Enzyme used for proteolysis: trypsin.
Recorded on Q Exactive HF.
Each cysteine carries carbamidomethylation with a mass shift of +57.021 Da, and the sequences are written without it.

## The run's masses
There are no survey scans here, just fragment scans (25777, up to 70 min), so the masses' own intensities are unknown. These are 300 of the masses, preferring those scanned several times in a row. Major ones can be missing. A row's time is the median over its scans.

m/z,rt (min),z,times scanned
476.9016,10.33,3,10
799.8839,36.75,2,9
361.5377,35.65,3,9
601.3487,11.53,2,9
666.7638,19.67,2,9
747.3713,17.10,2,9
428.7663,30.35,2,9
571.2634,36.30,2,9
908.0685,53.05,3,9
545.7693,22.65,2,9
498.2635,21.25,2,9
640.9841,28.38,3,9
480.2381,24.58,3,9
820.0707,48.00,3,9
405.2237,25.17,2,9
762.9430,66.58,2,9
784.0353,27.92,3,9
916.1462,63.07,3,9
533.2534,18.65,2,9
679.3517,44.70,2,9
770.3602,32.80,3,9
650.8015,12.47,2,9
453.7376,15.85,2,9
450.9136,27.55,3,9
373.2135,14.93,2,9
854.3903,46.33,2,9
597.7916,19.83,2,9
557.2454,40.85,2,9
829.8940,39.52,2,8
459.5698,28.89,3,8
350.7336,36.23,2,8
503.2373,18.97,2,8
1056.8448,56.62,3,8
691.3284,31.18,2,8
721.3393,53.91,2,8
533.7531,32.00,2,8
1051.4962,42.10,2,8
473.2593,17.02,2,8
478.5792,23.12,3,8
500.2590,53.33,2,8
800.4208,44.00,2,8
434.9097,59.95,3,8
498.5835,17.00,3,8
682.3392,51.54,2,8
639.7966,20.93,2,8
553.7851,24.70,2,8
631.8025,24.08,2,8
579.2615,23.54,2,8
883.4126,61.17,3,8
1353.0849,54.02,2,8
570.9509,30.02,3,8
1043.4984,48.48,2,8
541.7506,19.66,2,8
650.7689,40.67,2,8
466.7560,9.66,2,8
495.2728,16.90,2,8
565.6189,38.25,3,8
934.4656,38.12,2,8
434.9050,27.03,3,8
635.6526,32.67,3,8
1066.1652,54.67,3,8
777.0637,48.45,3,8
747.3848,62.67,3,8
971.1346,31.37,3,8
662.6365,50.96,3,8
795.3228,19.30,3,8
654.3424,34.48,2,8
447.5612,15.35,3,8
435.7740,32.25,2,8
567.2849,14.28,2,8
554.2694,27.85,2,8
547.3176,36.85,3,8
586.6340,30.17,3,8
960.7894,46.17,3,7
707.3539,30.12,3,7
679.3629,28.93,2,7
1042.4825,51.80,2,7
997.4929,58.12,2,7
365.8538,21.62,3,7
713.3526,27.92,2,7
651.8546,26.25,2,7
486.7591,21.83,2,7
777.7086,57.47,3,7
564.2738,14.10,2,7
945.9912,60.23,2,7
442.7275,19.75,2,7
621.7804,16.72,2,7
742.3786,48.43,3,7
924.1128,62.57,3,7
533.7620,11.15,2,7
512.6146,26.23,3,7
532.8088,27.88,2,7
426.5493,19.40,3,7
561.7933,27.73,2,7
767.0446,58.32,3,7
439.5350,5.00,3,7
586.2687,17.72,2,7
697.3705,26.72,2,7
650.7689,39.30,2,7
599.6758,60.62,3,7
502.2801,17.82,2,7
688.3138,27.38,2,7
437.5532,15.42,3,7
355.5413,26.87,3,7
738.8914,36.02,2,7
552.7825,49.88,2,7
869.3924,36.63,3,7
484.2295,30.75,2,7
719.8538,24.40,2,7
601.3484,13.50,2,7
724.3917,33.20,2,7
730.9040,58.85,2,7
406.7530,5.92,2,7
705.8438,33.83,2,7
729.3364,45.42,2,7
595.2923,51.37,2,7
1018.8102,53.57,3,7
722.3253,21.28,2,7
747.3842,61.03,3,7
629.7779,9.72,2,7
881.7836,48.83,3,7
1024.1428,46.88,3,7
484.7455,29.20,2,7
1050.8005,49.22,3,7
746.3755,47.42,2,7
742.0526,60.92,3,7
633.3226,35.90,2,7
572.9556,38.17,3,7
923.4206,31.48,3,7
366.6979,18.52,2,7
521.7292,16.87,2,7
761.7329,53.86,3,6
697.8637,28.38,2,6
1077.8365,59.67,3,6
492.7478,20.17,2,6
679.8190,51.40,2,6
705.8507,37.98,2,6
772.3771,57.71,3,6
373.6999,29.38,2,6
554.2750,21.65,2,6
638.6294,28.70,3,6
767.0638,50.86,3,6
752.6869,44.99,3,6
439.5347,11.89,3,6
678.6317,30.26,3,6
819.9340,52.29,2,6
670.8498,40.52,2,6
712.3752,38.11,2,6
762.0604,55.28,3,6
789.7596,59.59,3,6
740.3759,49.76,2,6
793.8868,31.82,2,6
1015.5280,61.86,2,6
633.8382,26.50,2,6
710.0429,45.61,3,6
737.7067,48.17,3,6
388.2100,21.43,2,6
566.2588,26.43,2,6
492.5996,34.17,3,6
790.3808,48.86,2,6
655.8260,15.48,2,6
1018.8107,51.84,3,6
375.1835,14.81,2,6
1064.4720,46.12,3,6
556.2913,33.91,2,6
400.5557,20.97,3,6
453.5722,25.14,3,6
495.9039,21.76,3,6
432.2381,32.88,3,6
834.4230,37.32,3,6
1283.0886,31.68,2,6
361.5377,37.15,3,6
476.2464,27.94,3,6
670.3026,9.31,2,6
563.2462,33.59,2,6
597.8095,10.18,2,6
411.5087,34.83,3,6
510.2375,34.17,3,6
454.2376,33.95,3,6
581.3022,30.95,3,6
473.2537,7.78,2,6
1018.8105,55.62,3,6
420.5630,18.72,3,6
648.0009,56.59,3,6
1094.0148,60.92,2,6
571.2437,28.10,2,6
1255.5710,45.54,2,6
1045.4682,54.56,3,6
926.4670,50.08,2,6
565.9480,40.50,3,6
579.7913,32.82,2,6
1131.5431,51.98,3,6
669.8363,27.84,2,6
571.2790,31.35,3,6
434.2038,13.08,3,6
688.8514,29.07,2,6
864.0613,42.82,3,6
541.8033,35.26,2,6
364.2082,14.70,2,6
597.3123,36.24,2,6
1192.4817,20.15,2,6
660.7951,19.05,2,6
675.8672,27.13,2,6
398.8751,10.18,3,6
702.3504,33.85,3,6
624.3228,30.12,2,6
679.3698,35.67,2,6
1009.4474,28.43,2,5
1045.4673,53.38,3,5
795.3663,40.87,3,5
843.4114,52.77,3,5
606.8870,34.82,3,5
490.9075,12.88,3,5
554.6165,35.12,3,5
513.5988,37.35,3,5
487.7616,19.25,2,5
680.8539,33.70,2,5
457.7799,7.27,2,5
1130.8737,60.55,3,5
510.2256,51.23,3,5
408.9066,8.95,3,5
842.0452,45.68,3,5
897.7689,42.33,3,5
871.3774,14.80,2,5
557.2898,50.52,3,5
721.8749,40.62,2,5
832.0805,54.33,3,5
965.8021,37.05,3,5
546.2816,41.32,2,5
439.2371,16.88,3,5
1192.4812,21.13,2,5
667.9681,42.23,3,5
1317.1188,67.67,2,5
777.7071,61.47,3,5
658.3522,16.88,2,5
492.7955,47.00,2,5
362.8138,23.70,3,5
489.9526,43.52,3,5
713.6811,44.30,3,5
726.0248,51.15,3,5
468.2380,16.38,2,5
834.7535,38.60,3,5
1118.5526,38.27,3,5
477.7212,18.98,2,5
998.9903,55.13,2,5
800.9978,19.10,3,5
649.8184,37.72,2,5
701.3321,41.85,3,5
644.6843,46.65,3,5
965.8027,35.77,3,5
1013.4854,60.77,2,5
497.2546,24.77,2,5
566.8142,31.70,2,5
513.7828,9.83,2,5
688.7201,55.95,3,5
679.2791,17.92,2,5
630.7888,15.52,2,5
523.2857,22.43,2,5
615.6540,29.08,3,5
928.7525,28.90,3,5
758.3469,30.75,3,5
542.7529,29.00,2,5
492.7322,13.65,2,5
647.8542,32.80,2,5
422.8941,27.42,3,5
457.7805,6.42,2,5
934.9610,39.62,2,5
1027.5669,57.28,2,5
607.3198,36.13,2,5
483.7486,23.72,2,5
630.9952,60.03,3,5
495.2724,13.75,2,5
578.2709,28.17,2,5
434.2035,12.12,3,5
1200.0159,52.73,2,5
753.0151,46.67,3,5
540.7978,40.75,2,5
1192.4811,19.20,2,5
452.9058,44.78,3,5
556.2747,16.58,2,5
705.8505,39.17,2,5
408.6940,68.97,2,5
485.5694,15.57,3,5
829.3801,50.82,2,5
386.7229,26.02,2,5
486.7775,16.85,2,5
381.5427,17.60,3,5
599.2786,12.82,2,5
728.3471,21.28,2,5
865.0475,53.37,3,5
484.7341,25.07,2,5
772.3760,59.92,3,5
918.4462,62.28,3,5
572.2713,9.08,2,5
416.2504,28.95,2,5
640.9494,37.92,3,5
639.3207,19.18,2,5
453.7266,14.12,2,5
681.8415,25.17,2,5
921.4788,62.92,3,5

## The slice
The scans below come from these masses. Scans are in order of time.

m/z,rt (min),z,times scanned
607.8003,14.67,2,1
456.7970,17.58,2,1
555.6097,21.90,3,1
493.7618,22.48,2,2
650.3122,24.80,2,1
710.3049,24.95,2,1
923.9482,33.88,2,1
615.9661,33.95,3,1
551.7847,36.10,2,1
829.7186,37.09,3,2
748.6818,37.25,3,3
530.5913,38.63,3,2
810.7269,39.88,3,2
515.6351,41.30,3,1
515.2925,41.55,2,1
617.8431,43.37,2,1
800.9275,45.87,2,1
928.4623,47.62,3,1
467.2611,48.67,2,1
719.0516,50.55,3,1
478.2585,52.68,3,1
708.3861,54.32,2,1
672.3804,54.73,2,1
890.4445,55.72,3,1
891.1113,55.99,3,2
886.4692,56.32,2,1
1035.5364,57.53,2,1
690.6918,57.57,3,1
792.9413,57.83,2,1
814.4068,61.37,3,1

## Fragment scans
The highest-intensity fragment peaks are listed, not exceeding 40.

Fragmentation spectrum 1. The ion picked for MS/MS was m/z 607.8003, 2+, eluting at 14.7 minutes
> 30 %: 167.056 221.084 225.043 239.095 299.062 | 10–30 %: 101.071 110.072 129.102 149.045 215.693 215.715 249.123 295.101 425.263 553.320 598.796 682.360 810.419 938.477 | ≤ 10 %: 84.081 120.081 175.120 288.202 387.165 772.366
Marked peaks: {"101.071": "imm. Q", "110.072": "imm. H", "120.081": "imm. F", "175.120": "y1", "249.123": "a2", "288.202": "y2", "387.165": "b3-H2O", "425.263": "y3", "553.320": "y4", "598.796": "p-H2O++", "682.360": "y5", "810.419": "y6", "938.477": "y7"}
Leading candidate: EFQQEQHLR
Reliability: high, 99%

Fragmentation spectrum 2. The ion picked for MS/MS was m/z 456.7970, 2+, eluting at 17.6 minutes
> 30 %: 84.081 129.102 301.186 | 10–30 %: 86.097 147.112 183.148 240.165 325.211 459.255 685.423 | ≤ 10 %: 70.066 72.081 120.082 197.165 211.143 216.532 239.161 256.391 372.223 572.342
Marked peaks: {"70.066": "imm. P", "72.081": "imm. V", "84.081": "imm. K-NH3", "86.097": "imm. L/I", "129.102": "y1-H2O", "147.112": "y1", "211.143": "b2-NH3", "301.186": "y3", "372.223": "y4", "459.255": "y5", "572.342": "y6", "685.423": "y7"}
Leading candidate: KVLISAPGK
Reliability: high, 99%

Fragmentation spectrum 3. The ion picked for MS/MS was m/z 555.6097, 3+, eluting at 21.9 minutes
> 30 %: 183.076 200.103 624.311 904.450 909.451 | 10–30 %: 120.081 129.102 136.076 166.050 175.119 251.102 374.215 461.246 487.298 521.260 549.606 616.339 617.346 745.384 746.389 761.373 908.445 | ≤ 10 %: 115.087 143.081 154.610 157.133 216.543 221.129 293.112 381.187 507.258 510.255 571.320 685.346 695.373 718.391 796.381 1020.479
Marked peaks: {"120.081": "imm. F", "136.076": "imm. Y", "175.119": "y1", "374.215": "y3", "381.187": "y6++", "461.246": "y4", "521.260": "b9++", "549.606": "p-H2O+++", "571.320": "b5", "624.311": "y5", "718.391": "b6", "761.373": "y6", "904.450": "b8"}
Leading candidate: IRAETFADHYSQAR
Reliability: low, 50%
Other possibilities: LRAETFADHYSQAR [low, 50%]
Mass alone cannot separate the I and L versions.
Apparently also in the isolation window: AQYEEIAQR (2+), giving b2 200.103, y4 487.298, y5 616.339, y6 745.384, y7 908.445

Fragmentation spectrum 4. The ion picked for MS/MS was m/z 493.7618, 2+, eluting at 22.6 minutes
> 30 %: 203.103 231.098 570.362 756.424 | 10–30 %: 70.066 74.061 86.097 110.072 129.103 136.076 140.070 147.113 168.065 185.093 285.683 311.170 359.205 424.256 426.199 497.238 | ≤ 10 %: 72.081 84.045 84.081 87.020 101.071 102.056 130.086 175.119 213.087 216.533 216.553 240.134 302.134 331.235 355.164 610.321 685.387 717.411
Marked peaks: {"70.066": "imm. P", "74.061": "a1", "84.045": "imm. E-H2O", "84.081": "imm. K-NH3", "86.097": "imm. L/I", "102.056": "imm. E", "129.103": "y1-H2O", "130.086": "y1-NH3", "147.113": "y1", "203.103": "a2", "213.087": "b2-H2O", "231.098": "b2", "240.134": "int. PAA", "285.683": "y6++", "302.134": "b3", "311.170": "int. PAAA", "331.235": "y3", "355.164": "int. ADPA", "424.256": "int. PAAAI", "570.362": "y6", "685.387": "y7", "756.424": "y8"}
Leading candidate: TEADPAAAIK
Reliability: high, 99%

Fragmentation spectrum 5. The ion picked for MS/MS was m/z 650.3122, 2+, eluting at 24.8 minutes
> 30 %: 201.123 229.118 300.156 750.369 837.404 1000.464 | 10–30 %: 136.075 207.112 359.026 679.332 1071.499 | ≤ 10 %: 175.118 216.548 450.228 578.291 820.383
Marked peaks: {"136.075": "imm. Y", "175.118": "y1", "201.123": "a2", "229.118": "b2", "300.156": "b3", "450.228": "y4", "578.291": "y5", "679.332": "y6", "750.369": "y7", "820.383": "y8-NH3", "837.404": "y8", "1000.464": "y9", "1071.499": "y10"}
Leading candidate: DLAYSATQTSSR
Reliability: high, 99%

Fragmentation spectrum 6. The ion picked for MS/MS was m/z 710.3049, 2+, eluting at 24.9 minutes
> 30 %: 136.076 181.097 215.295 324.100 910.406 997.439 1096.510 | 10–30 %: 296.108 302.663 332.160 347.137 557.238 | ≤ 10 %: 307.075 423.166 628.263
Marked peaks: {"136.076": "imm. Y", "296.108": "a2", "324.100": "b2", "347.137": "int. CVS", "423.166": "b3", "557.238": "y4", "910.406": "y8", "997.439": "y9", "1096.510": "y10"}
Leading candidate: YCVSPGQACSYK
Reliability: fairly high, 90%

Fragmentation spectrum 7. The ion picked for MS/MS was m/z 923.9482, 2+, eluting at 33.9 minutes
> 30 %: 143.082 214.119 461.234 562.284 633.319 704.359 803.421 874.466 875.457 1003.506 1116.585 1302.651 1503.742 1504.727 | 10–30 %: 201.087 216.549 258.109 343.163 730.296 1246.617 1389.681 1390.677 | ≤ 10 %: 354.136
Marked peaks: {"143.082": "b2", "201.087": "int. AE", "214.119": "b3", "258.109": "int. AEG", "343.163": "b4", "461.234": "y5", "562.284": "y6", "633.319": "y7", "704.359": "y8", "730.296": "b9", "803.421": "y9", "874.466": "y10", "1003.506": "y11", "1116.585": "y12", "1302.651": "y14", "1389.681": "y15", "1390.677": "y15 13C", "1503.742": "y17"}
Leading candidate: AAAEGGSGEIEAVAATGDAAK via the M+1 peak
Reliability: high, 99%

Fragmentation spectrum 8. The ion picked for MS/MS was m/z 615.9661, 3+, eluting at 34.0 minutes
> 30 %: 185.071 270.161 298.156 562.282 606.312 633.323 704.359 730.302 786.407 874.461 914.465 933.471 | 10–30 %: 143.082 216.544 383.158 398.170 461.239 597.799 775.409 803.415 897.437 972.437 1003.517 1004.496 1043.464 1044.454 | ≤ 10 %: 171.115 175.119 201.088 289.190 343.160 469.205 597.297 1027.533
Marked peaks: {"143.082": "b2", "171.115": "int. AV", "201.088": "int. AE", "289.190": "y3", "343.160": "b4", "461.239": "y5", "562.282": "y6", "633.323": "y7", "704.359": "y8", "730.302": "b9", "786.407": "y9-NH3", "803.415": "y9", "874.461": "y10", "972.437": "b11", "1003.517": "y11", "1043.464": "b12"}
Leading candidate: AAAEGGSGEIEAVAATGDAAK
Reliability: high, 99%

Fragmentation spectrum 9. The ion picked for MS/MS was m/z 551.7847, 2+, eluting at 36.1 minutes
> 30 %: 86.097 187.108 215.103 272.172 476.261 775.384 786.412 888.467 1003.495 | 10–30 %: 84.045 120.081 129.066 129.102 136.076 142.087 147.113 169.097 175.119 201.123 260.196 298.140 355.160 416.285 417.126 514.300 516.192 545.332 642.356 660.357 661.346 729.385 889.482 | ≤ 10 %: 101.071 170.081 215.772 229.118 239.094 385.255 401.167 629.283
Marked peaks: {"84.045": "imm. E-H2O", "86.097": "imm. L/I", "129.102": "y1-H2O", "147.113": "y1", "187.108": "a2", "201.123": "int. DI-CO", "215.103": "b2", "229.118": "int. DI", "260.196": "y2", "401.167": "int. DEGV", "416.285": "y4", "417.126": "int. DDEG", "545.332": "y5", "660.357": "y6", "775.384": "y7", "888.467": "y8", "1003.495": "y9"}
Leading candidate: VDIDDEGVIK
Reliability: high, 99%

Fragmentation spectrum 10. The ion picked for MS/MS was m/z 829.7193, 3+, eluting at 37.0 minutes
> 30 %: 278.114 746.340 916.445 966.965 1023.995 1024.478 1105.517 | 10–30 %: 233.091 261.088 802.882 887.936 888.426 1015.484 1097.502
Marked peaks: {"261.088": "b2-NH3", "278.114": "b2", "746.340": "y13++", "802.882": "y14++", "887.936": "y16++", "916.445": "y17++", "966.965": "y18++", "1015.484": "y19-NH3++", "1023.995": "y19++", "1105.517": "y20++"}
Leading candidate: YNYNTGGILNNSQDSDDRLTAR
Reliability: fairly high, 90%

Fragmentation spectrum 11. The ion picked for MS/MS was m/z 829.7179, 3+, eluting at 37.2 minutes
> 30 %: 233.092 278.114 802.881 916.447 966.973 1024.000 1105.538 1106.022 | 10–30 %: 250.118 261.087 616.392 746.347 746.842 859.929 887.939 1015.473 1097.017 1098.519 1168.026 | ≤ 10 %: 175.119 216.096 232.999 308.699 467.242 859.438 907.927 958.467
Same precursor as scan 10 and at about the same time. Recurring here: that scan's b2, y13++, y14++, y16++, y17++, y18++, y19++ and y20++.
Marked peaks: {"175.119": "y1", "216.096": "int. NT", "250.118": "a2", "261.087": "b2-NH3", "278.114": "b2", "308.699": "y5++", "467.242": "y8++", "616.392": "y5", "746.347": "y13++", "746.842": "y13++ 13C", "802.881": "y14++", "859.438": "y15++", "887.939": "y16++", "907.927": "y17-NH3++", "916.447": "y17++", "958.467": "y18-NH3++", "966.973": "y18++", "1015.473": "y19-NH3++", "1024.000": "y19++", "1097.017": "y20-NH3++", "1105.538": "y20++"}
Leading candidate: YNYNTGGILNNSQDSDDRLTAR
Reliability: high, 99%

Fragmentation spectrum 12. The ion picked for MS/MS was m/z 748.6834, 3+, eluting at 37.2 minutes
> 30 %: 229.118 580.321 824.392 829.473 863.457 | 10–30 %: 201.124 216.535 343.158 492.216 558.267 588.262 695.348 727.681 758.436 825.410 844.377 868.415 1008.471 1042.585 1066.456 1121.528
Marked peaks: {"201.124": "a2", "229.118": "b2", "580.321": "y4", "695.348": "y5", "824.392": "y6", "1008.471": "y16++"}
Leading candidate: LDSELKNM[+15.9949]QDMVEDYRNK
Reliability: low, 60%
Other possibilities: LDSELKNMQDM[+15.9949]VEDYRNK [very low, 30%]
Localization is not certain.

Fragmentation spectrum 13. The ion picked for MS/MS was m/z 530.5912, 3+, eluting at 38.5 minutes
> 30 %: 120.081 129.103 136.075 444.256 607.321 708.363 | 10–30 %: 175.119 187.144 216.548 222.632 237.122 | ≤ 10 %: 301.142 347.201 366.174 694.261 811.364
Marked peaks: {"120.081": "imm. F", "136.075": "imm. Y", "175.119": "y1", "222.632": "y4++", "347.201": "y3", "444.256": "y4", "607.321": "y5", "708.363": "y6", "811.364": "b7"}
Leading candidate: SKDFFDAATYPTAR
Reliability: fairly high, 90%

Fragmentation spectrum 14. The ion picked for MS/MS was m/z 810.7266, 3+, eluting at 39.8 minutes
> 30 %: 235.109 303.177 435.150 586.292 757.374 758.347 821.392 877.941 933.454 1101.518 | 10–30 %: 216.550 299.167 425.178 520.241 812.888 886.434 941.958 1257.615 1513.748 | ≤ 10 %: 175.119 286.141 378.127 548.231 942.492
Marked peaks: {"175.119": "y1", "235.109": "a2", "286.141": "int. DGL", "303.177": "y2", "378.127": "b3", "435.150": "b4", "520.241": "a5", "548.231": "b5", "586.292": "y5", "757.374": "y15++", "758.347": "y7", "812.888": "y16-NH3++", "821.392": "y16++", "877.941": "y17++", "886.434": "y8", "933.454": "y18-NH3++", "941.958": "y18++", "1101.518": "y10", "1257.615": "y12", "1513.748": "y15"}
Leading candidate: DFDGLQLQGQAGVSQKGDAPDQR
Reliability: high, 99%

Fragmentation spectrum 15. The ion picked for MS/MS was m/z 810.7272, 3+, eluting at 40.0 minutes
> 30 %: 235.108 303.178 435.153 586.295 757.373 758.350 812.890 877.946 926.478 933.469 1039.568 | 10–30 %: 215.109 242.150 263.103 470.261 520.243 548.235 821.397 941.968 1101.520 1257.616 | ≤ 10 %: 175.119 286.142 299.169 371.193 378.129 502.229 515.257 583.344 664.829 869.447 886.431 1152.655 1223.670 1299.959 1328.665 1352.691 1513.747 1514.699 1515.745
The same precursor as scan 14 and at about the same time. Recurring here: scan 14's y8, y10, y12, y15, y15++, y16++, y17++ and y18++.
Marked peaks: {"175.119": "y1", "235.108": "a2", "242.150": "int. LQ", "263.103": "b2", "286.142": "int. DGL", "299.169": "int. GLQ", "303.178": "y2", "378.129": "b3", "435.153": "b4", "515.257": "y4", "520.243": "a5", "548.235": "b5", "586.295": "y5", "664.829": "y13++", "757.373": "y15++", "758.350": "y7", "812.890": "y16-NH3++", "821.397": "y16++", "877.946": "y17++", "886.431": "y8", "933.469": "y18-NH3++", "941.968": "y18++", "1101.520": "y10", "1257.616": "y12", "1328.665": "y13", "1513.747": "y15"}
Leading candidate: DFDGLQLQGQAGVSQKGDAPDQR
Reliability: high, 99%

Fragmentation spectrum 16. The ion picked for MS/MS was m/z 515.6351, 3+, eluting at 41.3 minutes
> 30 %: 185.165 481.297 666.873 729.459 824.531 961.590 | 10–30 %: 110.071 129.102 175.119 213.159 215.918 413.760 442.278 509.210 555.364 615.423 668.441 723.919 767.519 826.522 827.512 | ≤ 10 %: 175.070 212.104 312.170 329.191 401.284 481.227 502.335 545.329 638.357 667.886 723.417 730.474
Marked peaks: {"110.071": "imm. H", "175.119": "y1", "185.165": "a2", "213.159": "b2", "312.170": "y3-NH3", "329.191": "y3", "442.278": "y4", "481.297": "y9++", "545.329": "y11++", "555.364": "y5", "638.357": "y13++", "666.873": "y14++", "668.441": "y6", "723.417": "y15++", "723.919": "y15++ 13C", "767.519": "y7", "824.531": "y8", "961.590": "y9"}
Leading candidate: VLGGEGAHGVLILGPR
Reliability: high, 99%

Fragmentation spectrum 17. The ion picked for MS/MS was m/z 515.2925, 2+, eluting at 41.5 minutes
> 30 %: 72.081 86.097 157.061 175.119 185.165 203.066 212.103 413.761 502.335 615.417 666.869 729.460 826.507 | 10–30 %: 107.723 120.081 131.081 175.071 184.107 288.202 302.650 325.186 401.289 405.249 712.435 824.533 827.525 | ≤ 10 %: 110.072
Marked peaks: {"86.097": "imm. L/I", "175.071": "a2", "175.119": "y1", "184.107": "int. PN-CO", "203.066": "b2", "212.103": "int. PN", "288.202": "y2", "325.186": "int. PNL", "401.289": "y3", "405.249": "y7-NH3++", "413.761": "y7++", "502.335": "y4", "615.417": "y5", "712.435": "y6-NH3", "729.460": "y6", "826.507": "y7"}
Leading candidate: SDPNLTLLR via the M+1 peak
Reliability: high, 99%

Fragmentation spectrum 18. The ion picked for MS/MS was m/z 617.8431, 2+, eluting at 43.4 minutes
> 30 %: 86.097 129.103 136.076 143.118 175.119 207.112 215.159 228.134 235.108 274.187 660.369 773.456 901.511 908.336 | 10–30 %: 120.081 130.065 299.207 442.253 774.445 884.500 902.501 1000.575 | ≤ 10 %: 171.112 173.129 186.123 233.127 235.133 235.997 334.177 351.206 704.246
Marked peaks: {"86.097": "imm. L/I", "136.076": "imm. Y", "143.118": "int. AV-CO", "171.112": "int. AV", "175.119": "y1", "207.112": "a2", "228.134": "int. VQ", "235.108": "b2", "274.187": "y2", "334.177": "b3", "442.253": "y8-H2O++", "660.369": "y6", "773.456": "y7", "901.511": "y8", "1000.575": "y9"}
Leading candidate: YAVQITVADVR
Reliability: high, 99%

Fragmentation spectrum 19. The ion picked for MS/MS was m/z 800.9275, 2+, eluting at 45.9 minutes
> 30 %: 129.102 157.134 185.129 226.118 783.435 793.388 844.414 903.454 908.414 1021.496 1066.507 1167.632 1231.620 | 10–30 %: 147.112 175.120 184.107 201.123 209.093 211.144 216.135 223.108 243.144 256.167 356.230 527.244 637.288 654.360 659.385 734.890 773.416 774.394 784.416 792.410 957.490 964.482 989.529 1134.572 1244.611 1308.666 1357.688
Marked peaks: {"129.102": "y1-H2O", "147.112": "y1", "157.134": "a2", "185.129": "b2", "201.123": "y2-NH3", "211.144": "int. PL", "256.167": "b3", "637.288": "y6", "792.410": "p-NH3++", "793.388": "y8", "844.414": "y9-CH4SO", "908.414": "y9", "1021.496": "y10", "1134.572": "y11", "1167.632": "y12-CH4SO", "1231.620": "y12", "1308.666": "b13-H2O"}
Leading candidate: AIANPLLDGVSM[+15.9949]QGAK
Reliability: fairly high, 90%

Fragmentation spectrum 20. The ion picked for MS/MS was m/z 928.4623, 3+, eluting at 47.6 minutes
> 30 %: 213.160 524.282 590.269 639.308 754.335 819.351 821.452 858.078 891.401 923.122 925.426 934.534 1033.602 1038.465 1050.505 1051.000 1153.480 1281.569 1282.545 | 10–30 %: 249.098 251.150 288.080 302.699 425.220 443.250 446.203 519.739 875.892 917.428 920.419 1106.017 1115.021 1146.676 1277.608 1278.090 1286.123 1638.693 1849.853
Marked peaks: {"213.160": "b2", "251.150": "int. HI", "425.220": "y3", "443.250": "b4", "446.203": "y7++", "519.739": "y8++", "524.282": "y4", "639.308": "y5", "754.335": "y6", "819.351": "y13++", "821.452": "b7", "875.892": "y14++", "891.401": "y7", "925.426": "y15++", "934.534": "b8", "1033.602": "b9", "1038.465": "y8", "1050.505": "y17++", "1051.000": "y17++ 13C", "1106.017": "y18-NH3++", "1146.676": "b10", "1153.480": "y9", "1277.608": "y21-NH3++", "1281.569": "y10", "1286.123": "y21++", "1849.853": "y15"}
Leading candidate: IVETLQHIVLNNQQDFHDDVSYR
Reliability: high, 99%

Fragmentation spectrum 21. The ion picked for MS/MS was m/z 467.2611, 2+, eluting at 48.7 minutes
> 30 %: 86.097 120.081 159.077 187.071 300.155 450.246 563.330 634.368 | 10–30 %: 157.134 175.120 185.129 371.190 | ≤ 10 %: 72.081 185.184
Marked peaks: {"86.097": "imm. L/I", "157.134": "int. LA-CO", "159.077": "a2", "175.120": "y1", "185.129": "int. LA", "187.071": "b2", "300.155": "b3", "371.190": "b4", "563.330": "y4", "634.368": "y5"}
Leading candidate: ADLAKIM[+15.9949]R
Reliability: fairly high, 95%

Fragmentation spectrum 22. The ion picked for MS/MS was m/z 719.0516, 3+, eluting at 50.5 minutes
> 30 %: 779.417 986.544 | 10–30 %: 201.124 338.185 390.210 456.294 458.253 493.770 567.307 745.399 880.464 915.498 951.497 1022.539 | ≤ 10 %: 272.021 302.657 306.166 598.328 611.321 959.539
Marked peaks: {"306.166": "y5++", "338.185": "b3-NH3", "390.210": "y7++", "458.253": "b9++", "493.770": "b10++", "567.307": "b11++", "598.328": "b6", "611.321": "y5", "745.399": "b7", "779.417": "y7", "880.464": "y8", "915.498": "b9", "951.497": "y9", "986.544": "b10", "1022.539": "y10"}
Leading candidate: RTPVGSFLGAFAATPAHELGR
Reliability: fairly high, 90%

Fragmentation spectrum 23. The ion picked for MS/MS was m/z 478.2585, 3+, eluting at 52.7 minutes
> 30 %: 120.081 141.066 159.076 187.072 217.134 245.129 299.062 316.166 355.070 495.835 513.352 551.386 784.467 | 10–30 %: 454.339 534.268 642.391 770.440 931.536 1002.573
Marked peaks: {"120.081": "imm. F", "159.076": "a2", "187.072": "b2", "217.134": "int. PF-CO", "245.129": "int. PF", "316.166": "int. PFA", "513.352": "y4", "534.268": "int. PFAFA", "642.391": "y5", "784.467": "y7", "931.536": "y8", "1002.573": "y9"}
Leading candidate: ADPFAFAAELRPK
Reliability: high, 99%

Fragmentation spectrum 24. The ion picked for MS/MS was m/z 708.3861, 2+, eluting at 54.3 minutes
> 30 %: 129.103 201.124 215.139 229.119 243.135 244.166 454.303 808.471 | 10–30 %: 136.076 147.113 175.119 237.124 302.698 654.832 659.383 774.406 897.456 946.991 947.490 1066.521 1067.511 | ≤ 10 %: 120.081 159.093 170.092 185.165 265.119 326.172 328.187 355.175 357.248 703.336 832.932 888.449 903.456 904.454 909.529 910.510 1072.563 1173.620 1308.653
Marked peaks: {"129.103": "y1-H2O", "136.076": "imm. Y", "147.113": "y1", "159.093": "imm. W", "215.139": "a2", "243.135": "b2", "244.166": "y2", "326.172": "b3-H2O", "355.175": "int. PAW", "357.248": "y3", "454.303": "y4", "808.471": "y7", "909.529": "y8", "1072.563": "y9", "1173.620": "y10"}
Leading candidate: LETYTPAWPLPK
Reliability: fairly high, 90%

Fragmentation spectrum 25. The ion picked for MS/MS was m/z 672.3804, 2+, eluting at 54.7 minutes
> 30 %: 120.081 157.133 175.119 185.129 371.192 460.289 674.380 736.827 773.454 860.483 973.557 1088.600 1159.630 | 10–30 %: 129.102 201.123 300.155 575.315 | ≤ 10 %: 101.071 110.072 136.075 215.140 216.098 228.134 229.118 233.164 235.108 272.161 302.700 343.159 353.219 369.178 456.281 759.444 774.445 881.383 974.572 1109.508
Marked peaks: {"157.133": "a2", "175.119": "y1", "185.129": "b2", "201.123": "int. LS", "229.118": "int. DL", "300.155": "int. LAD", "371.192": "b4", "460.289": "y4", "575.315": "y5", "674.380": "y6", "773.454": "y7", "860.483": "y8", "973.557": "y9", "1088.600": "y10", "1159.630": "y11"}
Leading candidate: ALADLSVVDTAIR
Reliability: high, 99%

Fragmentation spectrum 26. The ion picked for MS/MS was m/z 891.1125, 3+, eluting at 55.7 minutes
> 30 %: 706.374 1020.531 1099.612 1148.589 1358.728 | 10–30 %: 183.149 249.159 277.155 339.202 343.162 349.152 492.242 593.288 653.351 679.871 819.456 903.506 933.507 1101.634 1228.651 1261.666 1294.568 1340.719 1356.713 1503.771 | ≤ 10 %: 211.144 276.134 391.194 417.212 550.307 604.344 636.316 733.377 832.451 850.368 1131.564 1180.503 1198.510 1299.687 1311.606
Marked peaks: {"183.149": "int. LP-CO", "211.144": "int. LP", "249.159": "int. YI-CO", "277.155": "int. YI", "339.202": "int. PLQ", "349.152": "b3", "391.194": "y3", "492.242": "y4", "593.288": "y5", "679.871": "y12++", "706.374": "y6", "819.456": "y7", "933.507": "y8", "1020.531": "y9", "1131.564": "y10-NH3", "1148.589": "y10", "1180.503": "b12-H2O", "1198.510": "b12", "1261.666": "y11", "1294.568": "b13-NH3", "1311.606": "b13", "1340.719": "y12-H2O", "1358.728": "y12"}
Leading candidate: QGYISSGGNGYNLPLQSNLLTTSER via the M+2 peak
Reliability: high, 99%

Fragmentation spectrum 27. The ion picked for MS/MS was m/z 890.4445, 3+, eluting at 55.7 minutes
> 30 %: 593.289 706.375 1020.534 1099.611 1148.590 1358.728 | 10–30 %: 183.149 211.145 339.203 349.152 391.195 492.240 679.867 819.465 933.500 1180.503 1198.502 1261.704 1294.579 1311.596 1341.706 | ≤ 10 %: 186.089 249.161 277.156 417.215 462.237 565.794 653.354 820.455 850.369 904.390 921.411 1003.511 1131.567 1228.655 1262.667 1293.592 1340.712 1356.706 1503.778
Marked peaks: {"183.149": "int. LP-CO", "186.089": "b2", "211.145": "int. LP", "339.203": "int. PLQ", "349.152": "b3", "391.195": "y3", "462.237": "b4", "492.240": "y4", "565.794": "y10-H2O++", "593.289": "y5", "679.867": "y12++", "706.375": "y6", "819.465": "y7", "904.390": "b10-NH3", "921.411": "b10", "933.500": "y8", "1003.511": "y9-NH3", "1020.534": "y9", "1131.567": "y10-NH3", "1148.590": "y10", "1180.503": "b12-H2O", "1198.502": "b12", "1293.592": "b13-H2O", "1294.579": "b13-NH3", "1311.596": "b13", "1340.712": "y12-H2O", "1341.706": "y12-NH3", "1358.728": "y12"}
Leading candidate: QGYISSGGNGYNLPLQSNLLTTSER
Reliability: high, 99%
Apparently also in the isolation window: YLFGAEPVAVESAVATR (2+), giving b2 277.156, y11 1099.611, y12 1228.655, y14 1356.706, y15 1503.778

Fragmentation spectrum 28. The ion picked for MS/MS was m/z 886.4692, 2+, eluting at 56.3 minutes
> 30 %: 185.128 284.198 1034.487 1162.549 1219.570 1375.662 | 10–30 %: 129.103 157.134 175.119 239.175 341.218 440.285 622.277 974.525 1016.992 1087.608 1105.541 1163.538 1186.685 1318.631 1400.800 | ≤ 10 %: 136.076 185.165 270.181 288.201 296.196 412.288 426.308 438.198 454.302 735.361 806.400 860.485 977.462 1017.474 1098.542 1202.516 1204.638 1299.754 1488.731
Marked peaks: {"157.134": "a2", "175.119": "y1", "185.128": "b2", "270.181": "int. VIG", "284.198": "b3", "341.218": "int. AVIG", "426.308": "a5", "454.302": "b5", "622.277": "y5", "735.361": "y6", "806.400": "y7", "977.462": "y9", "1017.474": "y10-NH3", "1034.487": "y10", "1105.541": "y11", "1162.549": "y12", "1219.570": "y13", "1318.631": "y14", "1375.662": "y15", "1488.731": "y16"}
Leading candidate: IAVIGVGGAGGNAIANMMR
Reliability: high, 99%

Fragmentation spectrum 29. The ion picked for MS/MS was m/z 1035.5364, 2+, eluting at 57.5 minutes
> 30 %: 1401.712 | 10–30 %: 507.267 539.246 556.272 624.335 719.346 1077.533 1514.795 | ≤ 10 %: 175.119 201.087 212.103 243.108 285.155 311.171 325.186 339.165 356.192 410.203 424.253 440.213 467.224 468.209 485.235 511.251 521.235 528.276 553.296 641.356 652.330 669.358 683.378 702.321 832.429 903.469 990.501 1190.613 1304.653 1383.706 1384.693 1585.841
Marked peaks: {"175.119": "y1", "201.087": "b2", "212.103": "int. PN", "243.108": "int. GNA", "285.155": "int. LGN", "325.186": "int. LPN", "356.192": "int. LGNA", "467.224": "b5-H2O", "468.209": "b5-NH3", "485.235": "b5", "507.267": "y4", "528.276": "a6", "539.246": "b6-NH3", "556.272": "b6", "652.330": "b7-NH3", "669.358": "b7", "702.321": "y6-NH3", "719.346": "y6", "832.429": "y7", "903.469": "y8", "990.501": "y9", "1077.533": "y10", "1190.613": "y11", "1304.653": "y12", "1383.706": "y13-H2O", "1384.693": "y13-NH3", "1401.712": "y13", "1514.795": "y14", "1585.841": "y15"}
Leading candidate: AELGNALPNLSSALPDGFQR
Reliability: high, 99%

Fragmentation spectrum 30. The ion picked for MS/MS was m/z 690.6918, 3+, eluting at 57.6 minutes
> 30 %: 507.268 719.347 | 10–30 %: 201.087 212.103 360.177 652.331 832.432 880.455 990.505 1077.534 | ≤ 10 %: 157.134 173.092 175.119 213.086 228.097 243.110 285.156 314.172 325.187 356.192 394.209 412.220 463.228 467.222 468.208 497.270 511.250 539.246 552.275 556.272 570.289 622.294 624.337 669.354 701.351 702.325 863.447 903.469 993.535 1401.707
The same neutral mass as scan 29, in a different charge state and at about the same time. Shared peaks include scan 29's y1, y4, y6, y7, y8, y9, y10 and y13.
Marked peaks: {"173.092": "a2", "175.119": "y1", "201.087": "b2", "212.103": "int. PN", "213.086": "int. PD", "243.110": "int. GNA", "285.156": "int. LGN", "314.172": "b3", "325.187": "int. LPN", "356.192": "int. LGNA", "360.177": "y6++", "412.220": "int. PNLS", "467.222": "b5-H2O", "468.208": "b5-NH3", "507.268": "y4", "539.246": "b6-NH3", "556.272": "b6", "570.289": "int. PNLSSA", "622.294": "y5", "652.331": "b7-NH3", "669.354": "b7", "702.325": "y6-NH3", "719.347": "y6", "832.432": "y7", "880.455": "b9", "903.469": "y8", "990.505": "y9", "993.535": "b10", "1077.534": "y10", "1401.707": "y13"}
Leading candidate: AELGNALPNLSSALPDGFQR
Reliability: high, 99%

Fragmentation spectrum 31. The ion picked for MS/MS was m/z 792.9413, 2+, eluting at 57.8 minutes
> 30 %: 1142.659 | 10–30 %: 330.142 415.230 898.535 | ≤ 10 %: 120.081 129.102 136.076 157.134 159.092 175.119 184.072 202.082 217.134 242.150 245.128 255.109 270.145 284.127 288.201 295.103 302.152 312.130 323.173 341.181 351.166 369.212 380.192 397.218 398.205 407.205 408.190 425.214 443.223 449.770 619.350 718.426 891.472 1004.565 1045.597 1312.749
Marked peaks: {"120.081": "imm. F", "175.119": "y1", "184.072": "b3-H2O", "202.082": "b3", "217.134": "int. PF-CO", "242.150": "int. AGI", "245.128": "int. PF", "255.109": "b4-H2O", "288.201": "y2", "302.152": "int. FPG", "312.130": "b5-H2O", "330.142": "b5", "369.212": "int. PGTI", "415.230": "a6", "425.214": "b6-H2O", "443.223": "b6", "449.770": "y8++", "898.535": "y8", "1045.597": "y9", "1142.659": "y10", "1312.749": "y12"}
Leading candidate: GGSAGIPFPGTIIEIR
Reliability: medium, 65%
Other possibilities: GGSAGLPFPGTIIEIR [very low, 35%]
Mass alone cannot separate the I and L versions.

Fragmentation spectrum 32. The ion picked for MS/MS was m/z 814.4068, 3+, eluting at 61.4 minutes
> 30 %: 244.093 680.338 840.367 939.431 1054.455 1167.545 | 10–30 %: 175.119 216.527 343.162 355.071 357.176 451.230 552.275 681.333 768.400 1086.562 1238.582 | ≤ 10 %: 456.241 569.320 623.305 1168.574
Marked peaks: {"175.119": "y1", "244.093": "int. DGA", "343.162": "int. DGAV", "357.176": "b4", "451.230": "y3", "456.241": "b5", "552.275": "y4", "569.320": "b6", "623.305": "y5", "680.338": "y6", "840.367": "y7", "939.431": "y8", "1054.455": "y9", "1086.562": "b11-H2O", "1167.545": "y10", "1238.582": "y11"}
Leading candidate: LDGAVIFASETVALDVCGATFER
Reliability: high, 99%

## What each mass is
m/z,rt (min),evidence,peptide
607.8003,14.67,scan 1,EFQQEQHLR
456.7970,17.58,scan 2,KVLISAPGK
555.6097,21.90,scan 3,IRAETFADHYSQAR (I or L uncertain)
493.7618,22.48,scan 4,TEADPAAAIK
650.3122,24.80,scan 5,DLAYSATQTSSR
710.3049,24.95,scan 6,YCVSPGQACSYK
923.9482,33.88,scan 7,AAAEGGSGEIEAVAATGDAAK via the M+1 peak
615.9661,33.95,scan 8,AAAEGGSGEIEAVAATGDAAK
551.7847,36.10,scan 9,VDIDDEGVIK
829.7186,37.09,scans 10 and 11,YNYNTGGILNNSQDSDDRLTAR
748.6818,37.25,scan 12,LDSELKNM[+15.9949]QDMVEDYRNK (site uncertain)
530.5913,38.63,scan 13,SKDFFDAATYPTAR
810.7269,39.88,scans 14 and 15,DFDGLQLQGQAGVSQKGDAPDQR
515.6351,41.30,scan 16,VLGGEGAHGVLILGPR
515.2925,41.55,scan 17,SDPNLTLLR via the M+1 peak
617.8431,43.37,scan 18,YAVQITVADVR
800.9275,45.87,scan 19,AIANPLLDGVSM[+15.9949]QGAK
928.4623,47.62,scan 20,IVETLQHIVLNNQQDFHDDVSYR
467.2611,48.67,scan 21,ADLAKIM[+15.9949]R
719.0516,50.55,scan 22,RTPVGSFLGAFAATPAHELGR
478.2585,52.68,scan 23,ADPFAFAAELRPK
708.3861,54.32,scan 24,LETYTPAWPLPK
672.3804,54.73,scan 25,ALADLSVVDTAIR
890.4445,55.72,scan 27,QGYISSGGNGYNLPLQSNLLTTSER
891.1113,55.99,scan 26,QGYISSGGNGYNLPLQSNLLTTSER via the M+2 peak
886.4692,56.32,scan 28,IAVIGVGGAGGNAIANMMR
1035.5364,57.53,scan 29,AELGNALPNLSSALPDGFQR
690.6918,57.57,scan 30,AELGNALPNLSSALPDGFQR
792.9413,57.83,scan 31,GGSAGIPFPGTIIEIR (I or L uncertain)
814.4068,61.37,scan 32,LDGAVIFASETVALDVCGATFER